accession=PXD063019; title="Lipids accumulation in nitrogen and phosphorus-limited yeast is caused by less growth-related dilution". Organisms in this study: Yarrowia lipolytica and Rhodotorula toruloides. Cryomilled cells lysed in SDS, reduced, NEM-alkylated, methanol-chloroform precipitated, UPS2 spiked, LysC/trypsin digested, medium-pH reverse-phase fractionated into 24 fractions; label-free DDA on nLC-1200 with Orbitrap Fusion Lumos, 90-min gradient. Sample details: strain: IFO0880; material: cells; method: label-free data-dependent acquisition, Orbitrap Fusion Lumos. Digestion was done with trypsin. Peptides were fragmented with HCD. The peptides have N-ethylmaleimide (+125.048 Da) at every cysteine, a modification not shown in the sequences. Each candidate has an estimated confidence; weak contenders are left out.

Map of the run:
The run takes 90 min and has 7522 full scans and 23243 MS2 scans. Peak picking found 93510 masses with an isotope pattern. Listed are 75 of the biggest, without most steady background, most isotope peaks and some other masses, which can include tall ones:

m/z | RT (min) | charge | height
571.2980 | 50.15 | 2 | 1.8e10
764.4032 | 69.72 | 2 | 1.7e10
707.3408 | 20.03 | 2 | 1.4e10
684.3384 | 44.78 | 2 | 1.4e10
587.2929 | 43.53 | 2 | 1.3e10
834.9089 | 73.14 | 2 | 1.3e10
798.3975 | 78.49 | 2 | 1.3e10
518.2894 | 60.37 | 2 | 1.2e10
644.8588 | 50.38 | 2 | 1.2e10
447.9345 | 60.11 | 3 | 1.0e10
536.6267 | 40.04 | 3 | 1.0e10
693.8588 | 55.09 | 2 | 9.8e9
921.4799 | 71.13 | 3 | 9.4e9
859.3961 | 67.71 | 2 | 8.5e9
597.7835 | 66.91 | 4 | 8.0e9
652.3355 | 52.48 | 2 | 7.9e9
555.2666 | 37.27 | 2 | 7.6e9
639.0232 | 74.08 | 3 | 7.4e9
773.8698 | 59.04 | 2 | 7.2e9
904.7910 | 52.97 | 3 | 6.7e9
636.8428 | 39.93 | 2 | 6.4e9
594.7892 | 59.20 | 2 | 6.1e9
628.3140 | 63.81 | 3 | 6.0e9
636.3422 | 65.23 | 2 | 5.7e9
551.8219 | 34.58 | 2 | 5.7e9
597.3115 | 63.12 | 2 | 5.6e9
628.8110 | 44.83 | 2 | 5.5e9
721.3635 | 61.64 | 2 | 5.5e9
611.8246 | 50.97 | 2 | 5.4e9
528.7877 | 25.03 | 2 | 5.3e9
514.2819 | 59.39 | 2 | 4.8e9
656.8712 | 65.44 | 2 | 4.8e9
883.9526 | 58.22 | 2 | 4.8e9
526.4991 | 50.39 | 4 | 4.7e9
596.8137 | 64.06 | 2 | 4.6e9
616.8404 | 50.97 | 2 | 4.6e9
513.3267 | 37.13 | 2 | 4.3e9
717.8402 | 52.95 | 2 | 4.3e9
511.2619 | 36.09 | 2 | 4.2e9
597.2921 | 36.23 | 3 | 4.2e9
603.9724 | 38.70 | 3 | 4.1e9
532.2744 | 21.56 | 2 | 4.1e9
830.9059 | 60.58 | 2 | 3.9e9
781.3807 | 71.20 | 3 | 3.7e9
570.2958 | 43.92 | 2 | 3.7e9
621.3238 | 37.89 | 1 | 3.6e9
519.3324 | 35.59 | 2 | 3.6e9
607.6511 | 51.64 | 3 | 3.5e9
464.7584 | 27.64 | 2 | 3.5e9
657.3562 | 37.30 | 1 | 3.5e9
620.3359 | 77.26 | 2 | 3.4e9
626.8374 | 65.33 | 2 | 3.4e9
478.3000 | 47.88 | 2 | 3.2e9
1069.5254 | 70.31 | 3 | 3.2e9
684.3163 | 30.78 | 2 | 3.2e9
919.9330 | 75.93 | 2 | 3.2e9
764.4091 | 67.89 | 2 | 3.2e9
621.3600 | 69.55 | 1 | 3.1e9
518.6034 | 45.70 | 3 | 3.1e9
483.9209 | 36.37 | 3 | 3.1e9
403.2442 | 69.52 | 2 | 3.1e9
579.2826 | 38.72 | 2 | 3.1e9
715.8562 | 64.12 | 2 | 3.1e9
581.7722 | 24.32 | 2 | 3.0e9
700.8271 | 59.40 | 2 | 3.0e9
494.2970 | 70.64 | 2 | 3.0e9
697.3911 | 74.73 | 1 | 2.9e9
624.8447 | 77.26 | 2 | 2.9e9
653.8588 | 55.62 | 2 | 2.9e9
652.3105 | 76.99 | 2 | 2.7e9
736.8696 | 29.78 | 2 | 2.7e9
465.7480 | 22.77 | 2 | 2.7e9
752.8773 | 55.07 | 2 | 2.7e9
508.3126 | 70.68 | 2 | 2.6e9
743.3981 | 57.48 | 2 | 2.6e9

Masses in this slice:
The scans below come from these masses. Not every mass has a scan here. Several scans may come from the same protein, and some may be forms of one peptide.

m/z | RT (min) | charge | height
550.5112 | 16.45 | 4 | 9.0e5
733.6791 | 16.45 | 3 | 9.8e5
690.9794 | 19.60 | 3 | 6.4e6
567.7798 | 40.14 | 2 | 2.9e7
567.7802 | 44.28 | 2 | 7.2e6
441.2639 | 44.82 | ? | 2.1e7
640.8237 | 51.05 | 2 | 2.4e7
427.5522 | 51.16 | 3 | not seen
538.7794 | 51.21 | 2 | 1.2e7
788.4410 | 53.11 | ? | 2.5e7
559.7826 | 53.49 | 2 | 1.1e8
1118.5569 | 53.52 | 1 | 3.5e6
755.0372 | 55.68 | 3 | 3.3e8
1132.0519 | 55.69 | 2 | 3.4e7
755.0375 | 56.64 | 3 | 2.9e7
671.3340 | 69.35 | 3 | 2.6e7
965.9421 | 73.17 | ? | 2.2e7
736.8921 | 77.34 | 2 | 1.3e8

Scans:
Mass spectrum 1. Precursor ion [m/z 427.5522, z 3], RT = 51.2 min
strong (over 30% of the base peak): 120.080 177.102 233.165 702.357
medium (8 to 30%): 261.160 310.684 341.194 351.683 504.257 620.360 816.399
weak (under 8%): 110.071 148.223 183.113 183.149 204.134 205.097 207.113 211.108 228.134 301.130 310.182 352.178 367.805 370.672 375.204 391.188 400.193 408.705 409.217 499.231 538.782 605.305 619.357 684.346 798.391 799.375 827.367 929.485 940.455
Peptide: GFFLNPTYHGK 0.99
Peak annotations: Imm-H = 110.071, Imm-F = 120.080, a2 = 177.102, y2 = 204.134, b2 = 205.097, int(LN) = 228.134, int(FL-CO) = 233.165, int(FL) = 261.160, int(YH) = 301.130, y3 = 341.194, y6++ = 351.683, int(FLN) = 375.204, y7-NH3++ = 400.193, y7++ = 408.705, int(PTYH) = 499.231, y4 = 504.257, y9++ = 538.782, y5 = 605.305, y6-H2O = 684.346, y6 = 702.357, y7-H2O = 798.391, y7-NH3 = 799.375, y7 = 816.399, y8 = 929.485, b8 = 940.455

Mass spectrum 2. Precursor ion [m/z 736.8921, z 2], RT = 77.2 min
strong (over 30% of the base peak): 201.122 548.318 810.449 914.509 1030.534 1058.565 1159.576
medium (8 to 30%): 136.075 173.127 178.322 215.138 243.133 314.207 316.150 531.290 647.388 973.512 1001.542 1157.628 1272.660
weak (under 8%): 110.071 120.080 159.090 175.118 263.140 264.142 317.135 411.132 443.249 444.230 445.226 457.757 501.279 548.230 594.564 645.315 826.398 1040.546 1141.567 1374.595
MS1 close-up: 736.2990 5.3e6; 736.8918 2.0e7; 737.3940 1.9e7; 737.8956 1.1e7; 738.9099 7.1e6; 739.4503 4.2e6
Peptide: SLIEGYYVPYLR 0.99
Peak annotations: Imm-Y = 136.075, a2 = 173.127, y1 = 175.118, b2 = 201.122, int(IE-CO) = 215.138, int(IE) = 243.133, int(YV) = 263.140, b3 = 314.207, b4 = 443.249, y4-NH3 = 531.290, y4 = 548.318, y5 = 647.388, y6 = 810.449, b7 = 826.398, y7 = 973.512, y8 = 1030.534, y9-H2O = 1141.567, y9 = 1159.576, y10 = 1272.660

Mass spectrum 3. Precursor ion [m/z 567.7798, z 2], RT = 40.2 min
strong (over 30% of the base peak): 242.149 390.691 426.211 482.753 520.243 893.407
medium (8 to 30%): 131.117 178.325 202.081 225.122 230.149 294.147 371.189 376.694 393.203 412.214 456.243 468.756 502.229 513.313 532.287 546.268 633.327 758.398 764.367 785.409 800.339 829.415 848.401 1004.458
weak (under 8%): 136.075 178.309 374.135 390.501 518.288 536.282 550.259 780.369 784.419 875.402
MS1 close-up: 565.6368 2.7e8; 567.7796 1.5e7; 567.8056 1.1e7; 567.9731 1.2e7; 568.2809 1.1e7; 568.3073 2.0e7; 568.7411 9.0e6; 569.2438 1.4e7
Peptide: LQEMLPEM[Oxidation]K 0.99
Peak annotations: b2-NH3 = 225.122, y2-CH4SO = 230.149, b2 = 242.149, y2 = 294.147, b3 = 371.189, int(PEM[Oxidation]) = 374.135, y4-CH4SO = 456.243, b4 = 502.229, y4 = 520.243, y5 = 633.327, y6 = 764.367, y7-CH4SO = 829.415, y7-H2O = 875.402, y7 = 893.407

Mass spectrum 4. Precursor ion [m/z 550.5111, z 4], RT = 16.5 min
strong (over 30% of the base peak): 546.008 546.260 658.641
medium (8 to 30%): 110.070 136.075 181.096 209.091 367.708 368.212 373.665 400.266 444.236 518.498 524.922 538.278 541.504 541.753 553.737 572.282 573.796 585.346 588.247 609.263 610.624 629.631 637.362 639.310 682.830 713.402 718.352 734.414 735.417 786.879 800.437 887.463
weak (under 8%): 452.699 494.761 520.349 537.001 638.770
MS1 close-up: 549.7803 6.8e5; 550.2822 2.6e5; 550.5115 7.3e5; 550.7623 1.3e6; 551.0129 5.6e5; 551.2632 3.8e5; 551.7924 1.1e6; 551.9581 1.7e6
Peptide: QPSGDAAHASMASTSSQGQPRK 0.99
Peak annotations: Imm-H = 110.070, b2-NH3 = 209.091, b8-H2O++ = 373.665, y3 = 400.266, y8++ = 444.236, b10-H2O++ = 452.699, y9++ = 494.761, y21++++ = 518.498, y15+++ = 524.922, y10++ = 538.278, prec-H2O++++ = 546.008, prec-NH3++++ = 546.260, b12-H2O++ = 553.737, y17+++ = 572.282, y11++ = 573.796, y5 = 585.346, b7-H2O = 609.263, y18+++ = 610.624, y19+++ = 629.631, y12++ = 639.310, y20+++ = 658.641, y13++ = 682.830, y6 = 713.402, y14++ = 718.352, y15++ = 786.879, y7 = 800.437, y8 = 887.463

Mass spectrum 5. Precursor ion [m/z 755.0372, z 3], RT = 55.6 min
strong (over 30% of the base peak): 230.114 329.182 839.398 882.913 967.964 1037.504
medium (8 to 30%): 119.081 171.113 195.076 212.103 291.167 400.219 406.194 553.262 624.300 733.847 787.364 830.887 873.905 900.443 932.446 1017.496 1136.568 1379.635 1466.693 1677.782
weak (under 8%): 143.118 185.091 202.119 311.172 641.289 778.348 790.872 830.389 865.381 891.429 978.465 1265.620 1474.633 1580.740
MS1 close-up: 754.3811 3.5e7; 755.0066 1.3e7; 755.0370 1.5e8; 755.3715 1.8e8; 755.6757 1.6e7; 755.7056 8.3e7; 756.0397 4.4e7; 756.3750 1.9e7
Peptide: TQVAVSPNSNEVHIYAFDGSK 0.99
Peak annotations: int(VA-CO) = 143.118, int(VA) = 171.113, int(SP) = 185.091, a2 = 202.119, b2-H2O = 212.103, b2 = 230.114, y3 = 291.167, b3-H2O = 311.172, b3 = 329.182, b4 = 400.219, y4 = 406.194, y5 = 553.262, y6 = 624.300, int(PNSNEV) = 641.289, y13++ = 733.847, y7 = 787.364, y14++ = 790.872, y15-H2O++ = 830.389, y15-NH3++ = 830.887, y15++ = 839.398, y16-H2O++ = 873.905, y16++ = 882.913, y8 = 900.443, y17++ = 932.446, y18++ = 967.964, b18-NH3++ = 978.465, y19++ = 1017.496, y9 = 1037.504, y10 = 1136.568, y11 = 1265.620, y13 = 1466.693, y14 = 1580.740, y15 = 1677.782

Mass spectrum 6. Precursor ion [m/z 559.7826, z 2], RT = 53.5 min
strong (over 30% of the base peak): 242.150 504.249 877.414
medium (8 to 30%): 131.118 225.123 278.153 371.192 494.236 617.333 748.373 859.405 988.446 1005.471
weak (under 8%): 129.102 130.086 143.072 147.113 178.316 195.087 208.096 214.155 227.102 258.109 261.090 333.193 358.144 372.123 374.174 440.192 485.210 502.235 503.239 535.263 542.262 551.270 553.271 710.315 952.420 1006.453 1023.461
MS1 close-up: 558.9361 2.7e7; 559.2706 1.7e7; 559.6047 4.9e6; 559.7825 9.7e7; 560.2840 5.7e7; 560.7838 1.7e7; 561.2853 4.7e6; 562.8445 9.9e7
Relative to scan 3, the neutral mass is about 15.99 Da lighter. Recurring here: that scan's b2, b3 and b4. Moved by the same mass: scan 3's y2 to 278.153, y4 to 504.249, y5 to 617.333, y6 to 748.373, y7 to 877.414.
Peptide: LQEMLPEMK 0.99
Peak annotations: y1-H2O = 129.102, y1-NH3 = 130.086, y1 = 147.113, a2 = 214.155, b2-NH3 = 225.123, int(PE) = 227.102, b2 = 242.150, int(QE) = 258.109, int(EM) = 261.090, y2 = 278.153, int(PEM) = 358.144, b3 = 371.192, int(EML) = 374.174, b4-NH3 = 485.210, y8-H2O++ = 494.236, b4 = 502.235, y8++ = 503.239, y4 = 504.249, prec-NH3++ = 551.270, y5 = 617.333, y6 = 748.373, y7-H2O = 859.405, y7 = 877.414, y8-NH3 = 988.446, y8 = 1005.471

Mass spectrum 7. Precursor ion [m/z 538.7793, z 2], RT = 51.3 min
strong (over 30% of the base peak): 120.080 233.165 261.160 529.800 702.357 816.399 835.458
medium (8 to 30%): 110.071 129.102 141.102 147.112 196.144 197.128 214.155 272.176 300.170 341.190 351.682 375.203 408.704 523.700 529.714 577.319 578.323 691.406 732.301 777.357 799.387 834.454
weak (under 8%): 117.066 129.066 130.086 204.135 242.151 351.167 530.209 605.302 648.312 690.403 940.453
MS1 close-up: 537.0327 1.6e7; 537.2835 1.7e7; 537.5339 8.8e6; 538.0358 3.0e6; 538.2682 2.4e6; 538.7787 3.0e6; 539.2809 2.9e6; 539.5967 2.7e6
Relative to scan 1, the neutral mass is about 204.09 Da lighter. The peaks in common include scan 1's y2, y3, y5, y6, y6++, y7 and y7++.
Peptide: FLNPTYHGK 0.99
Peak annotations: Imm-H = 110.071, Imm-F = 120.080, y1-H2O = 129.102, y1-NH3 = 130.086, y1 = 147.112, y2 = 204.135, a2 = 233.165, b2 = 261.160, y3 = 341.190, y6++ = 351.682, b3 = 375.203, y7++ = 408.704, y5 = 605.302, y6 = 702.357, y7 = 816.399

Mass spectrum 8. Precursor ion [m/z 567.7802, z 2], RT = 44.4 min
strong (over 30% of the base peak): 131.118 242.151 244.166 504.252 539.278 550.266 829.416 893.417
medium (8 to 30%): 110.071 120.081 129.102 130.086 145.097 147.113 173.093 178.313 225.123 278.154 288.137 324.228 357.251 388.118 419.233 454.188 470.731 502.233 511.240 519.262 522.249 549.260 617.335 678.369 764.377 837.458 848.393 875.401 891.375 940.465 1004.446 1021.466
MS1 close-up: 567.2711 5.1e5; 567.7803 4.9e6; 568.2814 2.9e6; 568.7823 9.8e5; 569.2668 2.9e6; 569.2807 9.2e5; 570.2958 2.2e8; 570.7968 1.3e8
Same precursor as scan 3, but 4 min later. A modification may sit on another residue here, which would move the fragments between the two sites. The peaks in common include scan 3's b2, y6 and y7.
Peptide: LQEM[Oxidation]LPEMK 0.99
Peak annotations: y1-H2O = 129.102, y1-NH3 = 130.086, y1 = 147.113, b2-NH3 = 225.123, b2 = 242.151, y2 = 278.154, y8-H2O++ = 502.233, y4 = 504.252, y8++ = 511.240, y5 = 617.335, y6 = 764.377, y7-CH4SO = 829.416, y7-H2O = 875.401, y7 = 893.417, y8-NH3 = 1004.446, y8 = 1021.466

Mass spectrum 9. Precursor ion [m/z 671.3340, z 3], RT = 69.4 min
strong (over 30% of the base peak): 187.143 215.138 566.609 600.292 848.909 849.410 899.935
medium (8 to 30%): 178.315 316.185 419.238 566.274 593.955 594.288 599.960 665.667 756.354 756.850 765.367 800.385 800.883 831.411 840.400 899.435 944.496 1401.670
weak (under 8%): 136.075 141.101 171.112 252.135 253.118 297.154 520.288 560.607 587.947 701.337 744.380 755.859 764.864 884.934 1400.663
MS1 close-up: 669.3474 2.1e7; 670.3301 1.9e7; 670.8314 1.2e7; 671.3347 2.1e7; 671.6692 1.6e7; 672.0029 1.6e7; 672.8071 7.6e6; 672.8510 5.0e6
Peptide: TLTPAQCDLISSHTPFR 0.99
Peak annotations: a2 = 187.143, b2 = 215.138, y4-NH3++ = 252.135, int(PAQ) = 297.154, b3 = 316.185, y3 = 419.238, y4 = 520.288, y14+++ = 566.274, y15+++ = 599.960, prec-NH3+++ = 665.667, y6 = 744.380, y12-H2O++ = 755.859, y12-NH3++ = 756.354, y12-NH3++ isotope = 756.850, y12++ = 764.864, y13++ = 800.385, y13++ isotope = 800.883, y7 = 831.411, b7 = 840.400, y14++ = 848.909, y15++ = 899.435, y8 = 944.496, y11 = 1400.663, y11 isotope = 1401.670

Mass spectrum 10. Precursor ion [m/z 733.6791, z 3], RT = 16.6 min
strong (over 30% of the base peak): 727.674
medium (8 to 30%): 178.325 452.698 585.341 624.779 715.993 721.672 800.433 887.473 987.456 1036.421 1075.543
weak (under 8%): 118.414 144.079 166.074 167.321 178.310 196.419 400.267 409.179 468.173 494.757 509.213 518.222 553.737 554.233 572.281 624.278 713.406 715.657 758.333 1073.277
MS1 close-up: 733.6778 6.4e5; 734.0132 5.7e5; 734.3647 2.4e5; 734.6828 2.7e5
The same neutral mass as scan 4, in a different charge state and at about the same time. Shared peaks include scan 4's y3, y5, y6, y7, y8 and y9++.
Peptide: QPSGDAAHASMASTSSQGQPRK 0.90
Peak annotations: y3 = 400.267, b9-H2O++ = 409.179, b10-H2O++ = 452.698, b5-NH3 = 468.173, y9++ = 494.757, b11-H2O++ = 518.222, b12-H2O++ = 553.737, b12-NH3++ = 554.233, y5 = 585.341, y6 = 713.406, prec-H2O+++ = 727.674, y7 = 800.433, y8 = 887.473, y20++ = 987.456, b11-NH3 = 1036.421, y10 = 1075.543

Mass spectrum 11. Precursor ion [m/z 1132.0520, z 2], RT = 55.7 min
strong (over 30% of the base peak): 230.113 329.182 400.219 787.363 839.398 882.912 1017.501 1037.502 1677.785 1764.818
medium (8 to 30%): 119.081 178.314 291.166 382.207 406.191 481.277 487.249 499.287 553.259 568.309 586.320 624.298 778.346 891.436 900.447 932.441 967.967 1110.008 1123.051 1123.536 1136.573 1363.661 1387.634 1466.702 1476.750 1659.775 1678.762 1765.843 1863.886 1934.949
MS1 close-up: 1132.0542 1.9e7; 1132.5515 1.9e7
The same neutral mass as scan 5, at another charge and at about the same time. Recurring here: that scan's y10, y13, y15, y15++, y16++, y17++, y18++ and y19++.
Peptide: TQVAVSPNSNEVHIYAFDGSK 0.99
Peak annotations: b2 = 230.113, y3 = 291.166, b3 = 329.182, b4-H2O = 382.207, b4 = 400.219, y4 = 406.191, b5-H2O = 481.277, b5 = 499.287, y5 = 553.259, b6-H2O = 568.309, b6 = 586.320, y6 = 624.298, y7 = 787.363, y15++ = 839.398, y16++ = 882.912, y8 = 900.447, y17++ = 932.441, y18++ = 967.967, y19++ = 1017.501, y9 = 1037.502, prec-H2O++ = 1123.051, prec-NH3++ = 1123.536, y10 = 1136.573, b13 = 1363.661, y13 = 1466.702, b14 = 1476.750, y15-H2O = 1659.775, y15 = 1677.785, y16 = 1764.818, y17 = 1863.886

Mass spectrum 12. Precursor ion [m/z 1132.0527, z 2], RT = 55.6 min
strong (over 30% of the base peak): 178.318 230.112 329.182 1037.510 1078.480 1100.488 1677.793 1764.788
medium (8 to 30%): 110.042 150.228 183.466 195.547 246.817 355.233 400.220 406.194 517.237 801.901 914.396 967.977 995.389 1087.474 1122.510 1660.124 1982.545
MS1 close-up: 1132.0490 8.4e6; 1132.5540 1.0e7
Same neutral mass as scan 5, in a different charge state and at about the same time. Recurring here: scan 5's b2, b3, b4, y4, y9, y15 and y18++.
Peptide: TQVAVSPNSNEVHIYAFDGSK 0.90
Peak annotations: b2 = 230.112, b3 = 329.182, b4 = 400.220, y4 = 406.194, y18++ = 967.977, y9 = 1037.510, y15 = 1677.793

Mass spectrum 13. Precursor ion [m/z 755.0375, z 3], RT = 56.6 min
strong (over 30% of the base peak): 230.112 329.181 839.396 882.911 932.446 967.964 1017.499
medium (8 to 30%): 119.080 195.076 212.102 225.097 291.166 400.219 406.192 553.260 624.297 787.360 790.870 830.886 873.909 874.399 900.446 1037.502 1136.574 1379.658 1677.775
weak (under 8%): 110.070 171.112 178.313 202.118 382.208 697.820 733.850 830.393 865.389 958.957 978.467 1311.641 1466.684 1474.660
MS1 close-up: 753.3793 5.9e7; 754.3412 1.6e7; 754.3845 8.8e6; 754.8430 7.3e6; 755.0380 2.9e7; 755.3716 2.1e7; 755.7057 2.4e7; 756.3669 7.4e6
The same neutral mass as scan 12, in a different charge state. Shared peaks include that scan's b2, b3, b4, y4, y9, y15 and y18++.
Peptide: TQVAVSPNSNEVHIYAFDGSK 0.99
Peak annotations: Imm-H = 110.070, int(VA) = 171.112, a2 = 202.118, b2-H2O = 212.102, b2 = 230.112, y3 = 291.166, b3 = 329.181, b4-H2O = 382.208, b4 = 400.219, y4 = 406.192, y5 = 553.260, y6 = 624.297, y13++ = 733.850, y7 = 787.360, y14++ = 790.870, y15-H2O++ = 830.393, y15-NH3++ = 830.886, y15++ = 839.396, y16-H2O++ = 873.909, y16-NH3++ = 874.399, y16++ = 882.911, y8 = 900.446, y17++ = 932.446, y18-H2O++ = 958.957, y18++ = 967.964, b18-NH3++ = 978.467, y19++ = 1017.499, y9 = 1037.502, y10 = 1136.574, y12 = 1379.658, y13 = 1466.684, y15 = 1677.775

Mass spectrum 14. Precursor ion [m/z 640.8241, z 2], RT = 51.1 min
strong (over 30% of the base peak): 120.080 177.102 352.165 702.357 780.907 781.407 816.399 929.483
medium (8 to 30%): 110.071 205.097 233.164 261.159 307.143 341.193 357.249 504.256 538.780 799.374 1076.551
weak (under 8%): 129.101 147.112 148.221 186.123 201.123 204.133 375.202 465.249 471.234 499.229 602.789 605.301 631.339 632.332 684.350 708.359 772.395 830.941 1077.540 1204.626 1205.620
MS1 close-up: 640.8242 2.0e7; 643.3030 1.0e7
The same neutral mass as scan 1, in a different charge state and at about the same time. The peaks in common include that scan's y2, y3, y4, y5, y6, y7, y8 and y9++.
Peptide: GFFLNPTYHGK 0.99
Peak annotations: Imm-H = 110.071, Imm-F = 120.080, y1-H2O = 129.101, y1 = 147.112, a2 = 177.102, y2-H2O = 186.123, y2 = 204.133, b2 = 205.097, int(FL-CO) = 233.164, int(FL) = 261.159, y3 = 341.193, b3 = 352.165, int(FLN) = 375.202, b4 = 465.249, int(PTYH) = 499.229, y4 = 504.256, y9++ = 538.780, y5 = 605.301, y6-H2O = 684.350, y6 = 702.357, y7-NH3 = 799.374, y7 = 816.399, y8 = 929.483, y9 = 1076.551, y10-H2O = 1205.620

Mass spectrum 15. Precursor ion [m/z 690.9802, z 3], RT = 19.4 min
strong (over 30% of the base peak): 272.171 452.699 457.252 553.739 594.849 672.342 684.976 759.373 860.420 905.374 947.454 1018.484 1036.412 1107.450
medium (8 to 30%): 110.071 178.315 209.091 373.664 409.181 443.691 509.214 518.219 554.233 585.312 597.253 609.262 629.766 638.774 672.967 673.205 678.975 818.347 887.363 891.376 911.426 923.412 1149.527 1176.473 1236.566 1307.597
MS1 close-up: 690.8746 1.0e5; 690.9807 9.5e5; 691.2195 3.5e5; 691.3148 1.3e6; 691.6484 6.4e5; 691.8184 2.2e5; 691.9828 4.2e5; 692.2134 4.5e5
Against scan 4, the neutral mass is about 128.10 Da lighter. Shifted by that mass: that scan's y3 to 272.171 (y2 here), y5 to 457.252 (y4 here), y6 to 585.312 (y5 here), y7 to 672.342 (y6 here), y8 to 759.373 (y7 here).
Peptide: QPSGDAAHASMASTSSQGQPR 0.99
Peak annotations: Imm-H = 110.071, b2-NH3 = 209.091, y2 = 272.171, b8-H2O++ = 373.664, b9-H2O++ = 409.181, b10-H2O++ = 452.699, y4 = 457.252, b11-H2O++ = 518.219, b12-H2O++ = 553.739, b12-NH3++ = 554.233, y5 = 585.312, b13-H2O++ = 597.253, b7-H2O = 609.262, y6 = 672.342, prec-H2O+++ = 684.976, y7 = 759.373, b9-NH3 = 818.347, y8 = 860.420, b19-H2O++ = 891.376, b10-NH3 = 905.374, y19++ = 923.412, y9 = 947.454, y10 = 1018.484, b11-NH3 = 1036.412, b12-NH3 = 1107.450, y11 = 1149.527, y12 = 1236.566, y13 = 1307.597

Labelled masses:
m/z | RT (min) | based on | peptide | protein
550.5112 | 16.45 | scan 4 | QPSGDAAHASMASTSSQGQPRK | DNA helicase (A0A0K3C8U2)
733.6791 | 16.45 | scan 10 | QPSGDAAHASMASTSSQGQPRK | DNA helicase (A0A0K3C8U2)
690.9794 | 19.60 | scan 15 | QPSGDAAHASMASTSSQGQPR | DNA helicase (A0A0K3C8U2)
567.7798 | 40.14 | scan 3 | LQEMLPEM[Oxidation]K | DNA helicase (A0A0K3C8U2)
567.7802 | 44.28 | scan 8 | LQEM[Oxidation]LPEMK | DNA helicase (A0A0K3C8U2)
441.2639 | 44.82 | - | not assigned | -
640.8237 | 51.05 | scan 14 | GFFLNPTYHGK | FGENESH: predicted gene_16.144 protein (A0A0K3CRC9)
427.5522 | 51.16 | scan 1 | GFFLNPTYHGK | FGENESH: predicted gene_16.144 protein (A0A0K3CRC9)
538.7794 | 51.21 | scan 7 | FLNPTYHGK | FGENESH: predicted gene_16.144 protein (A0A0K3CRC9)
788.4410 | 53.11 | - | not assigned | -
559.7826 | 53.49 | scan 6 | LQEMLPEMK | DNA helicase (A0A0K3C8U2)
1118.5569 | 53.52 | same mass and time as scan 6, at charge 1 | LQEMLPEMK | DNA helicase (A0A0K3C8U2)
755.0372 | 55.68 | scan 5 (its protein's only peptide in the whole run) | TQVAVSPNSNEVHIYAFDGSK | Arp2/3 complex 41 kDa subunit (A0A0K3CGT4) (rests on one peptide)
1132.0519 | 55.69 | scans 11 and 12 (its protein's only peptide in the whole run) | TQVAVSPNSNEVHIYAFDGSK | Arp2/3 complex 41 kDa subunit (A0A0K3CGT4) (rests on one peptide)
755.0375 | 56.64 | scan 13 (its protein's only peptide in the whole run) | TQVAVSPNSNEVHIYAFDGSK | Arp2/3 complex 41 kDa subunit (A0A0K3CGT4) (rests on one peptide)
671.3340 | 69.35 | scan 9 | TLTPAQCDLISSHTPFR | FGENESH: predicted gene_16.144 protein (A0A0K3CRC9)
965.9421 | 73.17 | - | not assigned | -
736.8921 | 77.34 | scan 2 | SLIEGYYVPYLR | FGENESH: predicted gene_16.144 protein (A0A0K3CRC9)

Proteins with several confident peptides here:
- Scans 1, 2, 7, 9 and 14: 4 peptides of FGENESH: predicted gene_16.144 protein (FGENESH: predicted gene_16.144, A0A0K3CRC9). These scans cover residues 21-37, 203-213 and 222-233 of its 253 residues.
- Scans 3, 4, 6, 8, 10 and 15: 3 peptides of DNA helicase (FGENESH: predicted gene_2.97, A0A0K3C8U2). These scans cover residues 32-53 and 1106-1114 of its 1311 residues.